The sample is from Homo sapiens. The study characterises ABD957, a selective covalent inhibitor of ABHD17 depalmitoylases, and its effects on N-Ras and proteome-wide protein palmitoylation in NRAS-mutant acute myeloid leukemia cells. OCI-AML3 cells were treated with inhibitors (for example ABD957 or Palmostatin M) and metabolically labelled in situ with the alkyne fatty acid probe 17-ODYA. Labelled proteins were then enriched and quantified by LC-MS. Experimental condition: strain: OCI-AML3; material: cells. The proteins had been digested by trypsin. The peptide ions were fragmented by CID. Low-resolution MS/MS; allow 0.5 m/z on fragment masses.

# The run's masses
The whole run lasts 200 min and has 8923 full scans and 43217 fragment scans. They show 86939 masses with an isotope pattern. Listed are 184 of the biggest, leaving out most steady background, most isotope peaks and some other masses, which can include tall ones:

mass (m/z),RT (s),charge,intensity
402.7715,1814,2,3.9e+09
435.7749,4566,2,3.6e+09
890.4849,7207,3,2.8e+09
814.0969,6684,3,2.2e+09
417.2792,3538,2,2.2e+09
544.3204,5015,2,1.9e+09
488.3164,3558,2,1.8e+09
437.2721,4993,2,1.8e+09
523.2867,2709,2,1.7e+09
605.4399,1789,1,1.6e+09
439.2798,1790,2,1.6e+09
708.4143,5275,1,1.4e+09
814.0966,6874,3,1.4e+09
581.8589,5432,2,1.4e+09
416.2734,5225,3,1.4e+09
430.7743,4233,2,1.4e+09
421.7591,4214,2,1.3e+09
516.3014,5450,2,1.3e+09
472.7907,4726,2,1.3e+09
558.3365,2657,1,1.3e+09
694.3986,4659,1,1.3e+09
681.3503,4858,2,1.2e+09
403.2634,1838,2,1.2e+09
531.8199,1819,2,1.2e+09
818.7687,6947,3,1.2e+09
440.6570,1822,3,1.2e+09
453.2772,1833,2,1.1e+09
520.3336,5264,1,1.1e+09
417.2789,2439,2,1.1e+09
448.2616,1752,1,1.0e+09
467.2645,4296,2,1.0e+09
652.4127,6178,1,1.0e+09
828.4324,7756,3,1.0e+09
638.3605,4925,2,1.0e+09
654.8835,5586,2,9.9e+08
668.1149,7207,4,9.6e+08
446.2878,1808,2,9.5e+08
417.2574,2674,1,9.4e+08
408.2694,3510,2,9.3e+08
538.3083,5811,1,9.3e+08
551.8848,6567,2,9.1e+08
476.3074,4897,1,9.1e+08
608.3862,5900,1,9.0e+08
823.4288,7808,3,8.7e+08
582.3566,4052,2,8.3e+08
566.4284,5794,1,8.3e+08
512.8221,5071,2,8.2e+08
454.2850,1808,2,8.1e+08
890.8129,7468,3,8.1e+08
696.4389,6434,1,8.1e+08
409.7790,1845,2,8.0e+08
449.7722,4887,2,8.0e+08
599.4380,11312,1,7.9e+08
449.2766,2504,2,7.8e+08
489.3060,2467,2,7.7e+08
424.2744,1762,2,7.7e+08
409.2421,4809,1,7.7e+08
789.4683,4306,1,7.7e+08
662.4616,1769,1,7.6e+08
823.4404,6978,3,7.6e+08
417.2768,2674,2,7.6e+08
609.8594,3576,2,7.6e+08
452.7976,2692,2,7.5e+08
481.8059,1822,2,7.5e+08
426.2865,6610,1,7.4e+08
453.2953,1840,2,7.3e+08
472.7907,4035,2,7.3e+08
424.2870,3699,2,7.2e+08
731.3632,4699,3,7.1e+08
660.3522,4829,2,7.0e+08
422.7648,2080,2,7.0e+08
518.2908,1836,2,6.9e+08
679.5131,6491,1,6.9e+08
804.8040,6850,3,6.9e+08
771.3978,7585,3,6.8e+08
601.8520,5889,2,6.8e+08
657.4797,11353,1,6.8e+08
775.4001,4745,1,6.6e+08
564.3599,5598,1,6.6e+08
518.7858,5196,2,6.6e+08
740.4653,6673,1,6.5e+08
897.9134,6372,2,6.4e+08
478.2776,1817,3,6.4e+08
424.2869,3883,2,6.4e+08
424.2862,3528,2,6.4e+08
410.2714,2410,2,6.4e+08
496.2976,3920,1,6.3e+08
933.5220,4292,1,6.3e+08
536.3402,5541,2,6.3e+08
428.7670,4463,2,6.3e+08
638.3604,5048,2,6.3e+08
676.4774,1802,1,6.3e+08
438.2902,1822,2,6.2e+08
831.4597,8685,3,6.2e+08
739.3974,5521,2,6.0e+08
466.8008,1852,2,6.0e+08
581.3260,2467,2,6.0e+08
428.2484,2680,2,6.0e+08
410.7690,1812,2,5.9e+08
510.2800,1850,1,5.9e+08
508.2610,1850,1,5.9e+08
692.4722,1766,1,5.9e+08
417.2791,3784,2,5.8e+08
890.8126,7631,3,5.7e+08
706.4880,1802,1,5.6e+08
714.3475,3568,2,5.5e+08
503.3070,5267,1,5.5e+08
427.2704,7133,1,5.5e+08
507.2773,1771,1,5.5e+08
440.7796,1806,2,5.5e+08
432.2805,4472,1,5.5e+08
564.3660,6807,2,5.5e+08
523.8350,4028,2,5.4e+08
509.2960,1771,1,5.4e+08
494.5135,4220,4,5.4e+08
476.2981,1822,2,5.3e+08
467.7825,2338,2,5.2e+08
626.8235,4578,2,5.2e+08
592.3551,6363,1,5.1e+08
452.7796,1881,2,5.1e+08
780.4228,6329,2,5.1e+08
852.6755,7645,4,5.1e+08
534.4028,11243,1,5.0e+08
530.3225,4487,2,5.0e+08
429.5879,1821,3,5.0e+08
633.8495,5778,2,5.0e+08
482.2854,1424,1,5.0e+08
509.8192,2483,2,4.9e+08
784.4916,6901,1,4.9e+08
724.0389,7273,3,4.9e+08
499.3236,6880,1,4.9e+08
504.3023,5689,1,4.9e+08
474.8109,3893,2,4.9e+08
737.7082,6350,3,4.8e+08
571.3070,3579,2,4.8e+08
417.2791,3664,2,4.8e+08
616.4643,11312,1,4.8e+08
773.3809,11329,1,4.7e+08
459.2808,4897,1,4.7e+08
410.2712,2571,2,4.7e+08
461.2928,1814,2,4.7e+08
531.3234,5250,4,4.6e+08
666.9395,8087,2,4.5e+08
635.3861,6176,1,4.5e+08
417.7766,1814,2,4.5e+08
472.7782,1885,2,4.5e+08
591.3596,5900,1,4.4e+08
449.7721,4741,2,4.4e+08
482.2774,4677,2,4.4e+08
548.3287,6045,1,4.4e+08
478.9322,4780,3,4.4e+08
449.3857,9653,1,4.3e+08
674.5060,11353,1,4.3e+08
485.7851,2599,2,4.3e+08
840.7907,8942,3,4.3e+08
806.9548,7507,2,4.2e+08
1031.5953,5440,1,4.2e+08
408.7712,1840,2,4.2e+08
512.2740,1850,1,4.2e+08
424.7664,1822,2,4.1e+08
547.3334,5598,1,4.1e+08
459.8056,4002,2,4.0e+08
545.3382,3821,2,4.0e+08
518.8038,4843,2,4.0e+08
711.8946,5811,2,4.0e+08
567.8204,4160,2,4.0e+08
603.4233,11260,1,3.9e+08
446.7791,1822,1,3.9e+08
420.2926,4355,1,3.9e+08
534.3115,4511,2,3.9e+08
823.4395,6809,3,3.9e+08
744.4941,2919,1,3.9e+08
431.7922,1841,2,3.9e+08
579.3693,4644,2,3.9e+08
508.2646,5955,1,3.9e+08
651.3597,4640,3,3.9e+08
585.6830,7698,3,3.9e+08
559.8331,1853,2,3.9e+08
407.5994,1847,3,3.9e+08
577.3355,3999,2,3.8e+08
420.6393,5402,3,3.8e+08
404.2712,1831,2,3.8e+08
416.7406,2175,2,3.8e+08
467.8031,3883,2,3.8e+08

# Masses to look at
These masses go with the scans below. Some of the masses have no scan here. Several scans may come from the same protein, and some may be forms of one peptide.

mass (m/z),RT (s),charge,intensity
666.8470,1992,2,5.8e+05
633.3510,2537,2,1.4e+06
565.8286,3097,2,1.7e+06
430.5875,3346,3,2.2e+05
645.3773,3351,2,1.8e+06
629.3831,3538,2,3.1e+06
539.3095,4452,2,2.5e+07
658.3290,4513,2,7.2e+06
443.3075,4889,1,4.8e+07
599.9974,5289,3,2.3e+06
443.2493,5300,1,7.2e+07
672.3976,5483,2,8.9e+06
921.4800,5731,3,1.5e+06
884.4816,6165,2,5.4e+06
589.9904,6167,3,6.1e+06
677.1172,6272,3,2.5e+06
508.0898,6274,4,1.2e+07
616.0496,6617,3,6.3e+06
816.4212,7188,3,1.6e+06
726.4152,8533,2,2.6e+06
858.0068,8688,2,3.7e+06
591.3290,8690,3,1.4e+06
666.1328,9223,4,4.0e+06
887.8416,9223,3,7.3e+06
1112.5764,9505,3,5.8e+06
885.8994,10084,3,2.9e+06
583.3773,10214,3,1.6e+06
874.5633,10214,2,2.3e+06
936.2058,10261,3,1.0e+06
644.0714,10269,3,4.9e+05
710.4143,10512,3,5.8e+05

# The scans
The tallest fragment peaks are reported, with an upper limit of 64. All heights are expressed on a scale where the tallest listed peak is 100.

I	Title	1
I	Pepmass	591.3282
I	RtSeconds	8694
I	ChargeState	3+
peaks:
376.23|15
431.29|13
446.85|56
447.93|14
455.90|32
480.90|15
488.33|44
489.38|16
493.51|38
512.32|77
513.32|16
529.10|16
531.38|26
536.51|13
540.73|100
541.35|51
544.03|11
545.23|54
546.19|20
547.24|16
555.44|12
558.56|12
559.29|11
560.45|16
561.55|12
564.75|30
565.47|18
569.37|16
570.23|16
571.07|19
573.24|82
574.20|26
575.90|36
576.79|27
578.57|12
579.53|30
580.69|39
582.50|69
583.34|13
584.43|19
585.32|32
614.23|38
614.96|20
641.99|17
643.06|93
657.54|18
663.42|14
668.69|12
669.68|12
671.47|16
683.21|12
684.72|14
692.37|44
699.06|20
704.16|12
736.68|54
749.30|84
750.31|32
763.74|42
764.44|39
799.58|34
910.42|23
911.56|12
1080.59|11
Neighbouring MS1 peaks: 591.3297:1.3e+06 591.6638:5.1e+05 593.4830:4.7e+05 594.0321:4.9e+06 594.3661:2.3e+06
Leading candidate: (+229.16)-VYVATFLGFGGNAAR [firm, 99%]
Protein: Ectonucleoside triphosphate diphosphohydrolase 4 (ENTPD4, Q9Y227)
Ion assignments: 431.29 = y4, 488.33 = y5, 489.38 = y5 M+1, 512.32 = b7^2, 540.73 = b8^2, 545.23 = y6, 546.19 = y6 M+1, 585.32 = p-18^3, 614.23 = b9^2, 643.06 = b10^2, 671.47 = b11^2, 692.37 = y7, 749.30 = y8, 750.31 = y8 M+1, 763.74 = b13^2 or b5, 799.58 = b14^2, 910.42 = b6, 911.56 = b6 M+1, 1080.59 = b8

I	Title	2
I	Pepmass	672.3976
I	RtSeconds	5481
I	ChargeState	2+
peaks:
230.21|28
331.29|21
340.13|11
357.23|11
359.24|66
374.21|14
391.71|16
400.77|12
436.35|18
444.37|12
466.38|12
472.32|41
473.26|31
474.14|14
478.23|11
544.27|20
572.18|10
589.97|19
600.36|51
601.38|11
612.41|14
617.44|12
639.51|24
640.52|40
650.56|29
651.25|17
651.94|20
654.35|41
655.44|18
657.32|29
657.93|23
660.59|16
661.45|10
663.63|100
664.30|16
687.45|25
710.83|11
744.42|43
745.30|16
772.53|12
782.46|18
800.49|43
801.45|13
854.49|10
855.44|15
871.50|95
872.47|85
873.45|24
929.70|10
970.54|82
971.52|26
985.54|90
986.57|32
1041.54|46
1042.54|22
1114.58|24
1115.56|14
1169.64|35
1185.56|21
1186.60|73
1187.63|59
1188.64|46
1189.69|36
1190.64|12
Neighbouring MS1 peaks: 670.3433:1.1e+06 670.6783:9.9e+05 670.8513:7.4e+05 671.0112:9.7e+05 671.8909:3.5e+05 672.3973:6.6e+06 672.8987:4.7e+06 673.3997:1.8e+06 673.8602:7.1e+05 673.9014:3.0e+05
Leading candidate: (+229.16)-ELQSLAVAQR [firm, 99%]
Protein: Transmembrane channel-like protein 6 (TMC6, Q7Z403)
Ion assignments: 331.29 = a1, 359.24 = b1, 374.21 = y3, 444.37 = a2, 472.32 = b2, 544.27 = y5, 600.36 = b3, 601.38 = b3 M+1, 657.32 = y6, 663.63 = p-18^2, 687.45 = b4, 744.42 = y7, 745.30 = y7 M+1, 782.46 = b5-18, 800.49 = b5, 801.45 = b5 M+1, 854.49 = b6-17 or y8-18, 855.44 = y8-17, 871.50 = b6, 872.47 = y8, 873.45 = y8 M+1, 970.54 = b7, 971.52 = b7 M+1, 985.54 = y9, 986.57 = y9 M+1, 1041.54 = b8, 1042.54 = b8 M+1, 1169.64 = b9

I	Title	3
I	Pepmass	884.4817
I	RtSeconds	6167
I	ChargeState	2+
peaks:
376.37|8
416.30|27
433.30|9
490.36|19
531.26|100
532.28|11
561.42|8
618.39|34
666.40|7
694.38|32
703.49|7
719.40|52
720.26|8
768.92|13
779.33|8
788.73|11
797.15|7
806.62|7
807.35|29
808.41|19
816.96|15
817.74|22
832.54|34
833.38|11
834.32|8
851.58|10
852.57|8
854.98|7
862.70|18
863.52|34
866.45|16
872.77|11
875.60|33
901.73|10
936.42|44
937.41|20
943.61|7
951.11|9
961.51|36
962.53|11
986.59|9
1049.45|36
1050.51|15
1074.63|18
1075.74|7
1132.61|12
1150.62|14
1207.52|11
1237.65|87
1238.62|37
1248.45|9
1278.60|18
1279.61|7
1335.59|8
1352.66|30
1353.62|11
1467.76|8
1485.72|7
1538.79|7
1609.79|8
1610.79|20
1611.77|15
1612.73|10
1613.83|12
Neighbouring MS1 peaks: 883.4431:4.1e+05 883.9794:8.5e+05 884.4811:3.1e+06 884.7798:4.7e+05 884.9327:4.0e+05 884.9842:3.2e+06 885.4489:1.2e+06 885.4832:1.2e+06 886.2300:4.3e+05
Leading candidate: (+229.16)-ADDYIEITGAGGK(+229.16) [firm, 99%]
Protein: Deoxynucleoside triphosphate triphosphohydrolase SAMHD1 (SAMHD1, Q9Y3Z3)
Ion assignments: 376.37 = y1, 416.30 = b2 or y2-17, 433.30 = y2, 490.36 = y3, 531.26 = b3, 532.28 = b3 M+1, 561.42 = y4, 618.39 = y5, 666.40 = a4, 694.38 = b4, 719.40 = y6, 720.26 = y6 M+1, 779.33 = a5, 807.35 = b5, 808.41 = b5 M+1, 832.54 = y7, 833.38 = y7 M+1, 875.60 = p-18^2, 936.42 = b6, 937.41 = b6 M+1, 943.61 = y8-18, 961.51 = y8, 962.53 = y8 M+1, 1049.45 = b7, 1050.51 = b7 M+1, 1074.63 = y9, 1075.74 = y9 M+1, 1132.61 = b8-18, 1150.62 = b8, 1207.52 = b9, 1237.65 = y10, 1238.62 = y10 M+1, 1278.60 = b10, 1279.61 = b10 M+1, 1335.59 = b11, 1352.66 = y11, 1353.62 = y11 M+1, 1467.76 = y12

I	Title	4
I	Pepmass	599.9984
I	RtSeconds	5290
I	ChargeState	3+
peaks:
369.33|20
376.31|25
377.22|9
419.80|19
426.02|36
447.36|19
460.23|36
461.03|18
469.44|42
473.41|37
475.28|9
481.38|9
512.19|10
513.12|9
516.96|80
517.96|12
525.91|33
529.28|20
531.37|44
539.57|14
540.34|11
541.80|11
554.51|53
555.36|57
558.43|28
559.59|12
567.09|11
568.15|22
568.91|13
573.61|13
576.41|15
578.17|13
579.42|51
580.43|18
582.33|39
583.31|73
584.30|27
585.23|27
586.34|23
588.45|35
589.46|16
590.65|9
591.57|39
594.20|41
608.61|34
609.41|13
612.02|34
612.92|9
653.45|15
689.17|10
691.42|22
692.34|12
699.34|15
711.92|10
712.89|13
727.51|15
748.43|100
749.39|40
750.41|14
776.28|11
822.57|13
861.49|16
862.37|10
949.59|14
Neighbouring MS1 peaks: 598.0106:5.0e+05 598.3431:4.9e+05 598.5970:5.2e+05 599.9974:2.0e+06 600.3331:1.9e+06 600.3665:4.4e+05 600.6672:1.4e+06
Leading candidate: (+229.16)-SEHPGLSIGDT(+27.99)AK(+229.16) [good, 90%]
Protein: High mobility group protein B2 (HMGB2, P26583)
Ion assignments: 369.33 = b5^2, 376.31 = y1, 377.22 = y1 M+1, 426.02 = b6^2, 447.36 = y2, 469.44 = b7^2, 525.91 = b8^2, 531.37 = y8^2, 554.51 = b9^2, 555.36 = a3, 576.41 = y3, 583.31 = b3, 584.30 = b3 M+1, 594.20 = p-18^3, 608.61 = y10^2, 612.02 = b10^2, 691.42 = y4, 692.34 = y4 M+1, 711.92 = b12^2, 748.43 = y5, 749.39 = y5 M+1, 861.49 = y6, 862.37 = y6 M+1

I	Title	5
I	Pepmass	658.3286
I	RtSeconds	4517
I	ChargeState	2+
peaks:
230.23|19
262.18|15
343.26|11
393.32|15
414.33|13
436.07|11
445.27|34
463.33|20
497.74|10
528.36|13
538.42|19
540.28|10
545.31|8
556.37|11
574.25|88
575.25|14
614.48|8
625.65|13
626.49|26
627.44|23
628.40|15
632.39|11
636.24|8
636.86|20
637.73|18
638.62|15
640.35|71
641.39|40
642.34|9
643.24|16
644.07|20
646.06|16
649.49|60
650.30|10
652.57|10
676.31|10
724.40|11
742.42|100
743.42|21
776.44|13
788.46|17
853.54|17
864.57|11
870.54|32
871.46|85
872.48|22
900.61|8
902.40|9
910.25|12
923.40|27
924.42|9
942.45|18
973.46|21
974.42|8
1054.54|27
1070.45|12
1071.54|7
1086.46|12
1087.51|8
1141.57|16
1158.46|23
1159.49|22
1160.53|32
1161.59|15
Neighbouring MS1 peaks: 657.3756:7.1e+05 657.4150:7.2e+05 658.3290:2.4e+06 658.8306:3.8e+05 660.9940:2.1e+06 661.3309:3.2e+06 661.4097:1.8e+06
Leading candidate: (+229.16)-YFSDEAQAR [firm, 99%]
Protein: NACHT, LRR and PYD domains-containing protein 3 (NLRP3, Q96P20)
Ion assignments: 393.32 = b1, 445.27 = y4, 540.28 = b2, 574.25 = y5, 575.25 = y5 M+1, 649.49 = p-18^2, 724.40 = b4-18, 742.42 = b4, 743.42 = b4 M+1, 776.44 = y7, 871.46 = b5, 872.48 = b5 M+1, 923.40 = y8, 942.45 = b6, 1070.45 = b7, 1071.54 = b7 M+1, 1141.57 = b8

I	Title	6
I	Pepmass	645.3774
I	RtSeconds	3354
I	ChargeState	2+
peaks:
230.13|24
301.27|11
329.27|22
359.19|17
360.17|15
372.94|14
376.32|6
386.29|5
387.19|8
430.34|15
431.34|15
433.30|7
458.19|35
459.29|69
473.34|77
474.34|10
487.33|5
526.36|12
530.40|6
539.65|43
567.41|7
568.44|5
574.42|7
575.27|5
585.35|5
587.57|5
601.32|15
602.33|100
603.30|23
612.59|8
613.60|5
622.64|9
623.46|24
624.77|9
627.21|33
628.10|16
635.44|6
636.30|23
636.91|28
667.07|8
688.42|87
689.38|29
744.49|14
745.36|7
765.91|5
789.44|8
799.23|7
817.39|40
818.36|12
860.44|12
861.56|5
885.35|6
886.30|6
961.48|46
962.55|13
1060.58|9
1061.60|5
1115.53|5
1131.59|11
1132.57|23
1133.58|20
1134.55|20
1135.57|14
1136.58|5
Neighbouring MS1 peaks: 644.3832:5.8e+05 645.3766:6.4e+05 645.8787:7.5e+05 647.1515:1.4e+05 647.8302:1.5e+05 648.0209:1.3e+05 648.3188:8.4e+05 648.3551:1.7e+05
Leading candidate: (+229.16)-VTGDSQPK(+229.16) [firm, 99%]
Protein: Signal recognition particle subunit SRP72 (SRP72, O76094)
Ion assignments: 301.27 = a1, 329.27 = b1, 359.19 = y1-17, 376.32 = y1, 430.34 = b2, 459.29 = a3, 473.34 = y2, 474.34 = y2 M+1, 487.33 = b3, 574.42 = a4, 585.35 = b4-17, 601.32 = y3, 602.33 = b4, 603.30 = b4 M+1, 636.30 = p-18^2, 688.42 = y4, 689.38 = b5, 789.44 = a6, 817.39 = b6, 818.36 = b6 M+1, 860.44 = y6, 861.56 = y6 M+1, 961.48 = y7, 962.55 = y7 M+1

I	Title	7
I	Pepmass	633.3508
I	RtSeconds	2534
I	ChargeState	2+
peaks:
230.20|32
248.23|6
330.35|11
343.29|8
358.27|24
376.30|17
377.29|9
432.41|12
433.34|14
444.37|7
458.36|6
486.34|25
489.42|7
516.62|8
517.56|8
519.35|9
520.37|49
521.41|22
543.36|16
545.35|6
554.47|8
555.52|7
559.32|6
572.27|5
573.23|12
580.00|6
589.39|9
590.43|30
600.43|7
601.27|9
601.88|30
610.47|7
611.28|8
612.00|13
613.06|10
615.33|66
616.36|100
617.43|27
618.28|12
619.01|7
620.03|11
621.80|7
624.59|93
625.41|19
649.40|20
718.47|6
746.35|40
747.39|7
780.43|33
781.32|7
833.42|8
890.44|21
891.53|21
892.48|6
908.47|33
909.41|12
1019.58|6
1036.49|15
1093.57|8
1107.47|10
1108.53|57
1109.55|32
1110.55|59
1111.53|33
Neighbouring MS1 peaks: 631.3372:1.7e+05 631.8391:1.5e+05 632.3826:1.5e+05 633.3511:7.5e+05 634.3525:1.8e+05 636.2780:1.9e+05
Leading candidate: (+229.16)-QQMESGK(+229.16) [firm, 99%]
Protein: NACHT, LRR and PYD domains-containing protein 3 (NLRP3, Q96P20)
Ion assignments: 330.35 = a1, 358.27 = b1, 376.30 = y1, 433.34 = y2, 458.36 = a2, 486.34 = b2, 520.37 = y3, 521.41 = y3 M+1, 589.39 = a3, 600.43 = b3-17, 624.59 = p-18^2, 649.40 = y4, 718.47 = a4, 746.35 = b4, 747.39 = b4 M+1, 780.43 = y5, 781.32 = y5 M+1, 833.42 = b5, 890.44 = b6, 908.47 = y6, 909.41 = y6 M+1

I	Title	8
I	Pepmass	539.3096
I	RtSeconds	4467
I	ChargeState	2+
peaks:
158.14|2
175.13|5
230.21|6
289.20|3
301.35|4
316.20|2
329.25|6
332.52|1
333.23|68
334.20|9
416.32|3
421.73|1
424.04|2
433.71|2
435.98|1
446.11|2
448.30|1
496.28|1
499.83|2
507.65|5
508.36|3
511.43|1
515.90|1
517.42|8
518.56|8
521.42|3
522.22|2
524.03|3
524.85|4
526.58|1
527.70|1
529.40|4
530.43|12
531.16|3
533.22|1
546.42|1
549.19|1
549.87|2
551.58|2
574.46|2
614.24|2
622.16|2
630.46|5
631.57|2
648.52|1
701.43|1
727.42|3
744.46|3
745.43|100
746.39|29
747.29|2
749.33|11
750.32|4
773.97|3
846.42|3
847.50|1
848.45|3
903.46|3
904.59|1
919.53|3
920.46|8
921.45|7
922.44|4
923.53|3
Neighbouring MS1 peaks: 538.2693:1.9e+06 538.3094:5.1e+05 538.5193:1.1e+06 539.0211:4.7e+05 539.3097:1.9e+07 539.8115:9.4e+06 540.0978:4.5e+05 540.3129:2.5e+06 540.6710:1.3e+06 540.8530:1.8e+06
Leading candidate: (+229.16)-VSLTDTGR [firm, 99%]
Protein: Type-1 angiotensin II receptor-associated protein (AGTRAP, Q6RW13)
Ion assignments: 175.13 = y1, 301.35 = a1, 316.20 = y3-17, 329.25 = b1, 333.23 = y3, 416.32 = b2, 529.40 = b3, 530.43 = p-18^2, 630.46 = b4, 631.57 = b4 M+1, 727.42 = b5-18, 745.43 = b5, 746.39 = b5 M+1, 749.33 = y7, 750.32 = y7 M+1, 846.42 = b6, 847.50 = b6 M+1, 903.46 = b7, 904.59 = b7 M+1

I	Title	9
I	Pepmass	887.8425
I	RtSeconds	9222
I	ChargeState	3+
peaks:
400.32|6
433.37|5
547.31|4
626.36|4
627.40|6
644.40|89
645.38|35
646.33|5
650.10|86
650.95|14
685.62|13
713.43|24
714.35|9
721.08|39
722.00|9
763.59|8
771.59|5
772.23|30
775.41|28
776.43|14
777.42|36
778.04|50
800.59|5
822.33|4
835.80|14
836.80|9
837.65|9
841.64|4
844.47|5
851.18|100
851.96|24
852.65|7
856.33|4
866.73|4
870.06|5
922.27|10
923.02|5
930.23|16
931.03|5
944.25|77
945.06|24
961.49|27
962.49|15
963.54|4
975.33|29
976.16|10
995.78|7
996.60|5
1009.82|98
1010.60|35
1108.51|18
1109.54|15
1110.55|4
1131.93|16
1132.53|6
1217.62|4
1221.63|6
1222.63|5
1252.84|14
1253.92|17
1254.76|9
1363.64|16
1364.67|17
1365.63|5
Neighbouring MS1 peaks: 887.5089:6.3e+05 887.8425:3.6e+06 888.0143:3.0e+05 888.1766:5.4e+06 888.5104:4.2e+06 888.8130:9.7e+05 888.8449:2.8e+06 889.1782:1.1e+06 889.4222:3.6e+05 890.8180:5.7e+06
Leading candidate: (+229.16)-GLPTDK(+229.16)IDAALFWMPNGK(+229.16) [firm, 99%]
Protein: Matrix metalloproteinase-14 (MMP14, P50281)
Ion assignments: 400.32 = b2, 433.37 = y2, 547.31 = y3, 626.36 = y4-18, 627.40 = y4-17, 644.40 = y4, 645.38 = y4 M+1, 650.10 = b8^2, 685.62 = b9^2, 713.43 = b5, 714.35 = b5 M+1, 721.08 = b10^2, 775.41 = y5, 776.43 = y5 M+1, 777.42 = b11^2, 851.18 = b12^2, 944.25 = b13^2, 961.49 = y6, 962.49 = y6 M+1, 975.33 = y13^2, 1009.82 = b14^2, 1108.51 = y7, 1109.54 = y7 M+1, 1131.93 = y16^2, 1221.63 = y8, 1222.63 = y8 M+1, 1363.64 = y10, 1364.67 = y10 M+1

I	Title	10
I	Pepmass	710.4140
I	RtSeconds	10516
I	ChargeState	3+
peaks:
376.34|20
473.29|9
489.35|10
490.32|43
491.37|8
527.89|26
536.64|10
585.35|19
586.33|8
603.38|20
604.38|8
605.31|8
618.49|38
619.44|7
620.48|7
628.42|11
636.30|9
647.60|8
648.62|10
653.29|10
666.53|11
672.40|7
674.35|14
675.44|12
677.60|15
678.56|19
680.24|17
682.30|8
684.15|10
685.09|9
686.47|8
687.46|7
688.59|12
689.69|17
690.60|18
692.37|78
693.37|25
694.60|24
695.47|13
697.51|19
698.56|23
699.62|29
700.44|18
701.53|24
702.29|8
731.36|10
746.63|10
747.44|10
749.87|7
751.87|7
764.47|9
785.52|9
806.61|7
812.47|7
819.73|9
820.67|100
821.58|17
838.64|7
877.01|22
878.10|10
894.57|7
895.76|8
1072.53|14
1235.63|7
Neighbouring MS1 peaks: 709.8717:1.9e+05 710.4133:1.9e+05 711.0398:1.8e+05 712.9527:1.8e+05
Leading candidate: (+229.16)-LETVISSIYYQLNK(+229.16) [firm, 99%]
Protein: Dystrobrevin beta (DTNB, O60941)
Ion assignments: 376.34 = y1, 473.29 = y2-17, 490.32 = y2, 491.37 = y2 M+1, 527.89 = b8-18^2, 585.35 = y3-18, 603.38 = y3, 604.38 = y3 M+1, 618.49 = b9^2, 620.48 = y8-18^2, 672.40 = b4, 731.36 = y4, 785.52 = b5, 820.67 = b12^2, 894.57 = y5, 1072.53 = b8, 1235.63 = b9

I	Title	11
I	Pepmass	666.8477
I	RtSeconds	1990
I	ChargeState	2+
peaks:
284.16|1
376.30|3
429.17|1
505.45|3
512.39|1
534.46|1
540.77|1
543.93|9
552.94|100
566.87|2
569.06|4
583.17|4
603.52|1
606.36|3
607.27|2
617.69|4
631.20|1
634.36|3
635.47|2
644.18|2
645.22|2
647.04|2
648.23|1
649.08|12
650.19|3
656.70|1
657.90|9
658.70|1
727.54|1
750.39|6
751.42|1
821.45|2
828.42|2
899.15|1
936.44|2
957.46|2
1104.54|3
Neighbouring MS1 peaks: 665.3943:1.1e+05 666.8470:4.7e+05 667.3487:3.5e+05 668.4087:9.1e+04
Leading candidate: VEPADASGTEK(+229.16) [firm, 99%]
Protein: 4-trimethylaminobutyraldehyde dehydrogenase (ALDH9A1, P49189)
Ion assignments: 376.30 = y1, 505.45 = y2, 543.93 = y9-18^2, 552.94 = y9^2, 583.17 = b6, 606.36 = y3, 657.90 = p-18^2, 750.39 = y5, 751.42 = y5 M+1, 821.45 = y6, 828.42 = b9, 957.46 = b10, 1104.54 = y9

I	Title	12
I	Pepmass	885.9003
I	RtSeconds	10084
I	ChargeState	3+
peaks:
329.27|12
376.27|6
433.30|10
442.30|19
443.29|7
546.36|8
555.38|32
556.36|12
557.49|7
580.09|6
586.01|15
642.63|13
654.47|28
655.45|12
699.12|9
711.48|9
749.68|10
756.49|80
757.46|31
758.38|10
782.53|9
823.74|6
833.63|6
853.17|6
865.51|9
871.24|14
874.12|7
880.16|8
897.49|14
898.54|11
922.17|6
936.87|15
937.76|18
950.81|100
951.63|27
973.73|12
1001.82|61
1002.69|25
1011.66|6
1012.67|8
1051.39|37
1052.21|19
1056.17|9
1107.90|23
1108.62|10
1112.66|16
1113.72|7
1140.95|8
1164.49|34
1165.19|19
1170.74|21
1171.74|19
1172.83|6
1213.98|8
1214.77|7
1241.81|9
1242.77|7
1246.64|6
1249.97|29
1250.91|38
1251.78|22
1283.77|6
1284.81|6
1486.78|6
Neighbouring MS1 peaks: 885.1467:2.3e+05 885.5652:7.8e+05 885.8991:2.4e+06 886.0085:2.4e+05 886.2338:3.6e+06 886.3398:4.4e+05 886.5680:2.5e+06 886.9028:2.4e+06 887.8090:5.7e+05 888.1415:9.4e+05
Leading candidate: (+229.16)-VLLVGADNFTLLGK(+229.16)PLLGK(+229.16) [firm, 99%]
Protein: Large ribosomal subunit protein bL21m (MRPL21, Q7Z2W9)
Ion assignments: 329.27 = b1, 376.27 = y1, 433.30 = y2, 442.30 = b2, 443.29 = b2 M+1, 546.36 = y3, 555.38 = b3, 556.36 = b3 M+1, 580.09 = b9^2, 586.01 = y7^2, 642.63 = y8^2, 654.47 = b4, 655.45 = b4 M+1, 699.12 = y9^2, 711.48 = b5, 749.68 = y10^2, 756.49 = y5, 757.46 = y5 M+1, 782.53 = b6, 871.24 = y12-18^2, 897.49 = b7, 937.76 = y13^2, 950.81 = b14^2, 1001.82 = y15^2, 1011.66 = b8, 1051.39 = y16^2, 1107.90 = y17^2, 1112.66 = b17^2, 1140.95 = b18^2, 1164.49 = y18^2, 1170.74 = y7, 1171.74 = y7 M+1, 1283.77 = y8, 1284.81 = y8 M+1

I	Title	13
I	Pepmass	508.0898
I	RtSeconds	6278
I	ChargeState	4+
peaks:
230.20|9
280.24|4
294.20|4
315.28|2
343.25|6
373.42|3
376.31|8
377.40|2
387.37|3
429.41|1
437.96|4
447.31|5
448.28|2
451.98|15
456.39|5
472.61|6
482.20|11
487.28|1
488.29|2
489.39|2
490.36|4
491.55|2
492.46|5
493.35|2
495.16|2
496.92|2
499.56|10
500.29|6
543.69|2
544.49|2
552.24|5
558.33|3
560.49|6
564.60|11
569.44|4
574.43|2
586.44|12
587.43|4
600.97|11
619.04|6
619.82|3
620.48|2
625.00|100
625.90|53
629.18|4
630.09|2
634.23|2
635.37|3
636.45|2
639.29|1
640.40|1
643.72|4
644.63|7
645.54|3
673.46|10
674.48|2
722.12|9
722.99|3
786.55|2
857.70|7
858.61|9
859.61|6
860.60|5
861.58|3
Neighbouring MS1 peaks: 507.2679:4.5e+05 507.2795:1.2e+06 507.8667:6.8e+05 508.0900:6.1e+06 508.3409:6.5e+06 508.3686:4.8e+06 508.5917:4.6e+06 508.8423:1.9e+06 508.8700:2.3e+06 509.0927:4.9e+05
Leading candidate: (+229.16)-K(+229.16)WEIAK(+229.16)PLK(+229.16) [firm, 99%]
Protein: Isoform 2 of SLP adapter and CSK-interacting membrane protein (SCIMP, Q6UWF3-2) (or a close relative)
Ion assignments: 376.31 = y1, 377.40 = y1 M+1, 451.98 = b3^2, 482.20 = b6^3, 489.39 = y2, 499.56 = b4-18^2 or y5-17^2, 564.60 = y6^2, 586.44 = y3, 722.12 = y8^2

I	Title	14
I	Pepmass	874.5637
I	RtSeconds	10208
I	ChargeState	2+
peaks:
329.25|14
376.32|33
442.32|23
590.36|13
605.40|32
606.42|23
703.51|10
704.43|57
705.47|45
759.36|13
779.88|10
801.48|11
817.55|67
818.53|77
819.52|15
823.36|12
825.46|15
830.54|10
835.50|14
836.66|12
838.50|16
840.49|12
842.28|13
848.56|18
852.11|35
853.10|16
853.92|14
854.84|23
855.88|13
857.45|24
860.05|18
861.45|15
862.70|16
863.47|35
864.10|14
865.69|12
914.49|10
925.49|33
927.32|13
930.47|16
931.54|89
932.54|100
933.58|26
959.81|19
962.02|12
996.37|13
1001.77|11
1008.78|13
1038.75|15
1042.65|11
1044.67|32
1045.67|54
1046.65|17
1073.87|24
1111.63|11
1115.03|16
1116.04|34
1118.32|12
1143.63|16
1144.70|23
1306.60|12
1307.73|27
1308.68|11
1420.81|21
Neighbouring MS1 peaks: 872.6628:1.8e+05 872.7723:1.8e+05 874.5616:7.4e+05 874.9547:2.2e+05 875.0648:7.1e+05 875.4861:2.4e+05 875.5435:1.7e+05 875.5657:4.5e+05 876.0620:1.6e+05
Leading candidate: (+229.16)-VIYVLPMLTIK(+229.16) [firm, 99%]
Protein: Leucine--tRNA ligase, cytoplasmic (LARS1, Q9P2J5)
Ion assignments: 329.25 = b1, 376.32 = y1, 442.32 = b2, 590.36 = y3, 605.40 = b3, 703.51 = y4, 704.43 = b4, 817.55 = b5, 865.69 = p-18^2, 914.49 = b6 or y6-17, 931.54 = y6, 1044.67 = y7, 1045.67 = b7, 1046.65 = b7 M+1, 1143.63 = y8

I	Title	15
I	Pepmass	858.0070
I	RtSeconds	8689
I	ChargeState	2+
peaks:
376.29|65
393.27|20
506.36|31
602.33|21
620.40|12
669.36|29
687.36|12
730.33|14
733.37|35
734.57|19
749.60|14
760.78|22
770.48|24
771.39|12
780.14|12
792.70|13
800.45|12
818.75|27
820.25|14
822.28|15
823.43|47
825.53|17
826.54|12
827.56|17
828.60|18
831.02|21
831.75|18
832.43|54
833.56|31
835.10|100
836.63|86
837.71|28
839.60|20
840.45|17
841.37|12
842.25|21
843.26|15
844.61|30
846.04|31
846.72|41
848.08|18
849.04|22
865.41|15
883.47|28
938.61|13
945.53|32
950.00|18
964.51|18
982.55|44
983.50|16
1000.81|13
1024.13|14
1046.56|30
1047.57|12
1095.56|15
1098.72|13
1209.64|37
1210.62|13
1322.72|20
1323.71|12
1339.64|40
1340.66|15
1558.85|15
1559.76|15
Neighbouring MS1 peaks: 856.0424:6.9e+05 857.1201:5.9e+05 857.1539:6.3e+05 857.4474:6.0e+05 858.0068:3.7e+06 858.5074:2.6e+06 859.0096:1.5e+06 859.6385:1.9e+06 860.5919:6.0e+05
Leading candidate: (+229.16)-YLYTLVIT(+27.99)DK(+229.16) [good, 90%]
Protein: Large ribosomal subunit protein eL38 (RPL38, P63173)
Ion assignments: 376.29 = y1, 393.27 = b1, 506.36 = b2, 602.33 = y3-18, 620.40 = y3, 669.36 = b3, 733.37 = y4, 734.57 = y4 M+1, 770.48 = b4, 771.39 = b4 M+1, 832.43 = y5, 833.56 = y5 M+1, 849.04 = p-18^2, 865.41 = b5-18, 883.47 = b5, 945.53 = y6, 964.51 = b6-18, 982.55 = b6, 983.50 = b6 M+1, 1046.56 = y7, 1047.57 = y7 M+1, 1095.56 = b7, 1209.64 = y8, 1210.62 = y8 M+1, 1322.72 = y9, 1323.71 = y9 M+1, 1339.64 = b9, 1340.66 = b9 M+1

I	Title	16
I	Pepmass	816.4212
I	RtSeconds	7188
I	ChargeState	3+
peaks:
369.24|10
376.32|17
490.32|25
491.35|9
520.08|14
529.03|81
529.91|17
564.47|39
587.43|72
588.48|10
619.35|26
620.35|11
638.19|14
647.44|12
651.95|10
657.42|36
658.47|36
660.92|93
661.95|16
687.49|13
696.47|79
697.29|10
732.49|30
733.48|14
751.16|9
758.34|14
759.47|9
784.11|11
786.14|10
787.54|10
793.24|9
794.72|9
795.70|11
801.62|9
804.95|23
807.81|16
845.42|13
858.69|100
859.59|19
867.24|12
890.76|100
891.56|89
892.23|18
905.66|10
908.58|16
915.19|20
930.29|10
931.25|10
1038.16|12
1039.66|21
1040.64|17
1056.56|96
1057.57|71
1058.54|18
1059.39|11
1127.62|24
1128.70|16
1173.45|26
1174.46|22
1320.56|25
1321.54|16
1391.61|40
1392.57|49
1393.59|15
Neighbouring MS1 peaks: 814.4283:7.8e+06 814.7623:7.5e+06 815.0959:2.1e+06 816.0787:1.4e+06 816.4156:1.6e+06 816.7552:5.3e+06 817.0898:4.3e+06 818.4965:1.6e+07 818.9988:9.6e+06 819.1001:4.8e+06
Leading candidate: no confident match

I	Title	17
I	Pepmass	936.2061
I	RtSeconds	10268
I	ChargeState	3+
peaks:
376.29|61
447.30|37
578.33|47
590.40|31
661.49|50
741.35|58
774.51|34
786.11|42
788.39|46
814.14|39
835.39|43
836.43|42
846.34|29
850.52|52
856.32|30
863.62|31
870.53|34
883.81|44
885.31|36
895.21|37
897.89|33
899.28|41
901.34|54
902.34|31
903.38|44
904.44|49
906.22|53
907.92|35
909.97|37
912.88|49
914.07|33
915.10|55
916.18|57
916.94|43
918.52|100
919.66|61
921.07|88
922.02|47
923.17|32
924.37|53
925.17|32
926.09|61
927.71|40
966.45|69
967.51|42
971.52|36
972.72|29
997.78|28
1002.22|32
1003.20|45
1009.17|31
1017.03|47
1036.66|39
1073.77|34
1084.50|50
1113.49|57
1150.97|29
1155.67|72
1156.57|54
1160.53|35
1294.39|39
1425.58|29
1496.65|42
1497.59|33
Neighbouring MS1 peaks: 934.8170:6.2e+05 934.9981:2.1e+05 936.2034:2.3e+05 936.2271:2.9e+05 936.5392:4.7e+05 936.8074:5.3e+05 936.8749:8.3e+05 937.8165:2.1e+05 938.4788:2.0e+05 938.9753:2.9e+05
Leading candidate: (+229.16)-YETVIMPVFGIATPFHIATIK(+229.16) [good, 90%]
Protein: FACT complex subunit SPT16 (SUPT16H, Q9Y5B9)
Ion assignments: 376.29 = y1, 590.40 = y3, 661.49 = y4, 774.51 = y5, 835.39 = b5, 921.07 = y15^2, 966.45 = b6, 967.51 = b6 M+1, 1017.03 = b16^2, 1073.77 = b17^2, 1150.97 = b19-18^2, 1155.67 = y8, 1156.57 = y8 M+1

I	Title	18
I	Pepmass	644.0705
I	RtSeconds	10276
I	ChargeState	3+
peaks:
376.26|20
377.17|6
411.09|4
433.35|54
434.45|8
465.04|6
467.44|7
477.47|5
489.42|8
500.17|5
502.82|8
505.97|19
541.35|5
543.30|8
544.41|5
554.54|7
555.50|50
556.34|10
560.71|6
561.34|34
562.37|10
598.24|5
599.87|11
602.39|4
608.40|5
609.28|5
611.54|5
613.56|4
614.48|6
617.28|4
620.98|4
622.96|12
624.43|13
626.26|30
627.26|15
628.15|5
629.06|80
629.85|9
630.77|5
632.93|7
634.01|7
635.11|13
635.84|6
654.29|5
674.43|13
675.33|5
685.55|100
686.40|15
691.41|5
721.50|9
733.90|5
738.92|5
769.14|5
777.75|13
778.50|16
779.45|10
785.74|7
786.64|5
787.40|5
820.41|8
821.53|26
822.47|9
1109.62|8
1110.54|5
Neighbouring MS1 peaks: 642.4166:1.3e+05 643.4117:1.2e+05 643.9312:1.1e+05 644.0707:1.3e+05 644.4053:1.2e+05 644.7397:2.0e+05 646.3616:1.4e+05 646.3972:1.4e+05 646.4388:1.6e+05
Leading candidate: (+229.16)-LIPVMLGGVFIQGK(+229.16) [good, 90%]
Protein: Adenosine 3'-phospho 5'-phosphosulfate transporter 2 (SLC35B3, Q9H1N7)
Ion assignments: 376.26 = y1, 377.17 = y1 M+1, 433.35 = y2, 434.45 = y2 M+1, 477.47 = b7^2, 489.42 = y7^2, 505.97 = b8^2, 543.30 = y3-18, 555.50 = b9^2, 561.34 = y3, 562.37 = y3 M+1, 624.43 = a4, 629.06 = b10^2, 674.43 = y4, 675.33 = y4 M+1, 685.55 = b11^2, 821.53 = y5, 822.47 = y5 M+1, 1109.62 = b9, 1110.54 = b9 M+1

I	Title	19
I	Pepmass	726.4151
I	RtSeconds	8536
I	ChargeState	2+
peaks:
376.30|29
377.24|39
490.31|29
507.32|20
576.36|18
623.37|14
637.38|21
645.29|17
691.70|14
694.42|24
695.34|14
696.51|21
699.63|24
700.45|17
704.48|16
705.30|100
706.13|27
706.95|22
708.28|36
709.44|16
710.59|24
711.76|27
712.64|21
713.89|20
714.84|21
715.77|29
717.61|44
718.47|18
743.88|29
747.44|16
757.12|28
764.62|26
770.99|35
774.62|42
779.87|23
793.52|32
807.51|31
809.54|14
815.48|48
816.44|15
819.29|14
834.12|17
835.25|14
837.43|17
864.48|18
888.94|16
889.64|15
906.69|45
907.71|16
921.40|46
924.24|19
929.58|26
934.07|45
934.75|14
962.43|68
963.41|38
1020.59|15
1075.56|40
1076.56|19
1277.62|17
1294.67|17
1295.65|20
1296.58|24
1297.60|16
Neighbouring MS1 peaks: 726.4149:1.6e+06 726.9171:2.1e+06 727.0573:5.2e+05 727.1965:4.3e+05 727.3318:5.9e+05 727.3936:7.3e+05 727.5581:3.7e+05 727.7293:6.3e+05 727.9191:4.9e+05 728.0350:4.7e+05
Leading candidate: (+229.16)-FLFGLVNQER [firm, 99%]
Protein: NACHT, LRR and PYD domains-containing protein 3 (NLRP3, Q96P20)
Ion assignments: 377.24 = b1, 490.31 = b2, 637.38 = b3, 645.29 = y5, 694.42 = b4, 695.34 = b4 M+1, 717.61 = p-18^2, 807.51 = b5, 815.48 = y7, 816.44 = y7 M+1, 906.69 = b6, 907.71 = b6 M+1, 962.43 = y8, 963.41 = y8 M+1, 1020.59 = b7, 1075.56 = y9, 1076.56 = y9 M+1, 1277.62 = b9

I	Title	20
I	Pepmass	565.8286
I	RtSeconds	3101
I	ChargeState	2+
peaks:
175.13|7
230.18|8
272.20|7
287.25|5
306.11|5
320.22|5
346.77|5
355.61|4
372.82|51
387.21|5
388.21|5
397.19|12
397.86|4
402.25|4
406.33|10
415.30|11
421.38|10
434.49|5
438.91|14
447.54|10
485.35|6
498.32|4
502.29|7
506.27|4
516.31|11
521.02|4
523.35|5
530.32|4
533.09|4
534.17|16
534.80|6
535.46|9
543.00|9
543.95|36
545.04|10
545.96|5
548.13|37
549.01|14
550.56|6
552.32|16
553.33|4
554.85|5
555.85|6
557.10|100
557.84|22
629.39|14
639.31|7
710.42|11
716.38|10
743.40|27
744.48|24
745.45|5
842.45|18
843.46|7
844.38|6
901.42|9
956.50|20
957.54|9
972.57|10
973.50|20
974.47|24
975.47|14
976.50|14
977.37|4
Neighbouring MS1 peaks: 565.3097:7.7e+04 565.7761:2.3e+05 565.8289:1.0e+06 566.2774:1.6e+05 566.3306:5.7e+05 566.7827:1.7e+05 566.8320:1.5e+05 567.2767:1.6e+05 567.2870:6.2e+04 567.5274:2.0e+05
Leading candidate: (+229.16)-GQTLNVNR [firm, 99%]
Protein: Pre-rRNA-processing protein TSR1 homolog (TSR1, Q2NL82)
Ion assignments: 175.13 = y1, 272.20 = y2-17, 287.25 = b1, 387.21 = a2, 388.21 = y3, 397.19 = b2-18, 415.30 = b2, 498.32 = b3-18, 502.29 = y4, 516.31 = b3, 557.10 = p-18^2, 629.39 = b4, 716.38 = y6, 743.40 = b5, 842.45 = b6, 843.46 = b6 M+1, 956.50 = b7, 957.54 = b7 M+1

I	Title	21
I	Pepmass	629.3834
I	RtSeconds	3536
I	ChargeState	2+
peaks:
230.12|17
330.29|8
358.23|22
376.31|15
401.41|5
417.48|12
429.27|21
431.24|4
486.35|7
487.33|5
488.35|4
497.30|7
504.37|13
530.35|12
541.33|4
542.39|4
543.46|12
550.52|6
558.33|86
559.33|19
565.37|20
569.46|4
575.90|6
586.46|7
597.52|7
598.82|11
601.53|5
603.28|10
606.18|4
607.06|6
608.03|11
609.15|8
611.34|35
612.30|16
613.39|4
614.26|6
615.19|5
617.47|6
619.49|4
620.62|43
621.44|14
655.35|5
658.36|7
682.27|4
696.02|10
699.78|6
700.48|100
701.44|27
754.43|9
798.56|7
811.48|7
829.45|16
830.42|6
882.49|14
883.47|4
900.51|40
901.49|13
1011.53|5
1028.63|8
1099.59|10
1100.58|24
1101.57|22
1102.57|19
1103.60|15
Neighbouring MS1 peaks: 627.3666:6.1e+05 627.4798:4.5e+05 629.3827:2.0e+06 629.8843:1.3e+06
Leading candidate: (+229.16)-QAEPVQK(+229.16) [firm, 99%]
Protein: Alanine--tRNA ligase, mitochondrial (AARS2, Q5JTZ9)
Ion assignments: 330.29 = a1, 358.23 = b1, 376.31 = y1, 401.41 = a2, 429.27 = b2, 486.35 = y2-18, 504.37 = y2, 530.35 = a3, 541.33 = b3-17, 558.33 = b3, 559.33 = b3 M+1, 586.46 = y3-17, 603.28 = y3, 620.62 = p-18^2, 655.35 = b4, 700.48 = y4, 701.44 = y4 M+1, 754.43 = b5, 811.48 = y5-18, 829.45 = y5, 830.42 = y5 M+1, 882.49 = b6, 900.51 = y6, 901.49 = y6 M+1

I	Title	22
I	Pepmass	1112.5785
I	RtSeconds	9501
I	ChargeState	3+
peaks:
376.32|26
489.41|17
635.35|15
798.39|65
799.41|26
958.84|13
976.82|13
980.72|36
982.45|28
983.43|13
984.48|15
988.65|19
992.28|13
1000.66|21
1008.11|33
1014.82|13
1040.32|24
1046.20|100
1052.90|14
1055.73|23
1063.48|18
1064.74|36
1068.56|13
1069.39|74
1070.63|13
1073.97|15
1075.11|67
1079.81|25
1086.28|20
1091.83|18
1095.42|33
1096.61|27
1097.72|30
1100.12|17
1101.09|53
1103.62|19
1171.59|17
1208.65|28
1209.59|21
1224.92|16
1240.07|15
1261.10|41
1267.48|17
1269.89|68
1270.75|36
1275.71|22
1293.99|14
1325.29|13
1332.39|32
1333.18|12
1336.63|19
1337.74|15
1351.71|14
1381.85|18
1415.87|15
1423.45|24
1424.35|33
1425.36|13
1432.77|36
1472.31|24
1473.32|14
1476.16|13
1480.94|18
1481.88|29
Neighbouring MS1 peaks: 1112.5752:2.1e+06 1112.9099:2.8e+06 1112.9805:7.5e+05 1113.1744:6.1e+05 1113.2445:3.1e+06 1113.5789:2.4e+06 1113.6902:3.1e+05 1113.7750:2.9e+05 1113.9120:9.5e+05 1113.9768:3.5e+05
Leading candidate: unassigned

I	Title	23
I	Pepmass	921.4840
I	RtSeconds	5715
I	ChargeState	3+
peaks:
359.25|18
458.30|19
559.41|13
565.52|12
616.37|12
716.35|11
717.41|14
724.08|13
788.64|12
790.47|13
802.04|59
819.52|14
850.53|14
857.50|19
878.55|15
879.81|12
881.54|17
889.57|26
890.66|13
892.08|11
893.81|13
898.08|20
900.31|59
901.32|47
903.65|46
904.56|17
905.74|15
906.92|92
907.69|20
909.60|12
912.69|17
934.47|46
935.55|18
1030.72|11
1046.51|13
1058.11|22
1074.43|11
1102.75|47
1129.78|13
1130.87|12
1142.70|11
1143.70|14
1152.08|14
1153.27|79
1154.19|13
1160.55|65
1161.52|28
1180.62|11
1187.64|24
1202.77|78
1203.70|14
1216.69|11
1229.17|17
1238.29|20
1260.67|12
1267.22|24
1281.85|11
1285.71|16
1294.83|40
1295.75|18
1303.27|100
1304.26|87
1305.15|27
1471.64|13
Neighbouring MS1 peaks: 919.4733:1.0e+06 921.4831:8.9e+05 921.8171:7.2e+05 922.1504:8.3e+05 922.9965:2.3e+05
Leading candidate: (+229.16)-EVTGSSQQTLWRPEGTQSTATLR [firm, 99%]
Protein: Transmembrane channel-like protein 6 (TMC6, Q7Z403)
Ion assignments: 359.25 = b1, 458.30 = b2, 559.41 = b3, 616.37 = b4, 724.08 = b11^2, 790.47 = b6, 802.04 = b12^2, 934.47 = y9, 935.55 = y9 M+1, 1030.72 = y18^2, 1046.51 = b8, 1058.11 = b17^2, 1074.43 = y19^2, 1102.75 = y20^2, 1152.08 = b19^2, 1153.27 = y21^2, 1160.55 = y11, 1161.52 = y11 M+1, 1187.64 = b20^2, 1202.77 = y22^2, 1229.17 = b21-18^2, 1238.29 = b21^2, 1260.67 = b10, 1285.71 = b22-18^2, 1294.83 = b22^2

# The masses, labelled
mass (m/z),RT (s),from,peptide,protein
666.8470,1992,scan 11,VEPADASGTEK(+229.16),ALDH9A1
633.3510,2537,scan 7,(+229.16)-QQMESGK(+229.16),NLRP3
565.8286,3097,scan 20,(+229.16)-GQTLNVNR,TSR1
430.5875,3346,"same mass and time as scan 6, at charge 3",(+229.16)-VTGDSQPK(+229.16),SRP72
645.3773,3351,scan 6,(+229.16)-VTGDSQPK(+229.16),SRP72
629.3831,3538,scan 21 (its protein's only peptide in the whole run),(+229.16)-QAEPVQK(+229.16),AARS2 (rests on one peptide)
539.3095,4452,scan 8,(+229.16)-VSLTDTGR,AGTRAP
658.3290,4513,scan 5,(+229.16)-YFSDEAQAR,NLRP3
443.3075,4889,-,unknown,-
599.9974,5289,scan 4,(+229.16)-SEHPGLSIGDT(+27.99)AK(+229.16),HMGB2
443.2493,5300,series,"probably an ethoxylated polymer, one of a series with steps of C2H4O",-
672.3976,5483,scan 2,(+229.16)-ELQSLAVAQR,TMC6
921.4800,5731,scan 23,(+229.16)-EVTGSSQQTLWRPEGTQSTATLR,TMC6
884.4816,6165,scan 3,(+229.16)-ADDYIEITGAGGK(+229.16),SAMHD1
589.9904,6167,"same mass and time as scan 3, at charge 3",(+229.16)-ADDYIEITGAGGK(+229.16),SAMHD1
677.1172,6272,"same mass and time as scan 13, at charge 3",(+229.16)-K(+229.16)WEIAK(+229.16)PLK(+229.16),SCIMP (or a close relative)
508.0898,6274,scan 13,(+229.16)-K(+229.16)WEIAK(+229.16)PLK(+229.16),SCIMP (or a close relative)
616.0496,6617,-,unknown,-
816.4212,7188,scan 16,unknown,-
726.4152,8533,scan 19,(+229.16)-FLFGLVNQER,NLRP3
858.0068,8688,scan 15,(+229.16)-YLYTLVIT(+27.99)DK(+229.16),RPL38
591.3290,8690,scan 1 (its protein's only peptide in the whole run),(+229.16)-VYVATFLGFGGNAAR,ENTPD4 (rests on one peptide)
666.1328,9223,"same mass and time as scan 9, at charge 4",(+229.16)-GLPTDK(+229.16)IDAALFWMPNGK(+229.16),MMP14
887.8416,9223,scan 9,(+229.16)-GLPTDK(+229.16)IDAALFWMPNGK(+229.16),MMP14
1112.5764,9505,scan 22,unknown,-
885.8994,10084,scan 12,(+229.16)-VLLVGADNFTLLGK(+229.16)PLLGK(+229.16),MRPL21
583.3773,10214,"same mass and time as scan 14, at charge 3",(+229.16)-VIYVLPMLTIK(+229.16),LARS1
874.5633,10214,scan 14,(+229.16)-VIYVLPMLTIK(+229.16),LARS1
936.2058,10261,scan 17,(+229.16)-YETVIMPVFGIATPFHIATIK(+229.16),SUPT16H
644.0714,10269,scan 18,(+229.16)-LIPVMLGGVFIQGK(+229.16),SLC35B3
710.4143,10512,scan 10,(+229.16)-LETVISSIYYQLNK(+229.16),DTNB

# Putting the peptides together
- Scans 2 and 23: 2 peptides of Transmembrane channel-like protein 6 (TMC6, Q7Z403). These scans cover residues 58-80 and 152-161 of its 805 residues.
- Scans 5, 7 and 19: 3 peptides of NACHT, LRR and PYD domains-containing protein 3 (NLRP3, Q96P20). These scans cover residues 385-393, 424-430 and 579-588 of its 1036 residues.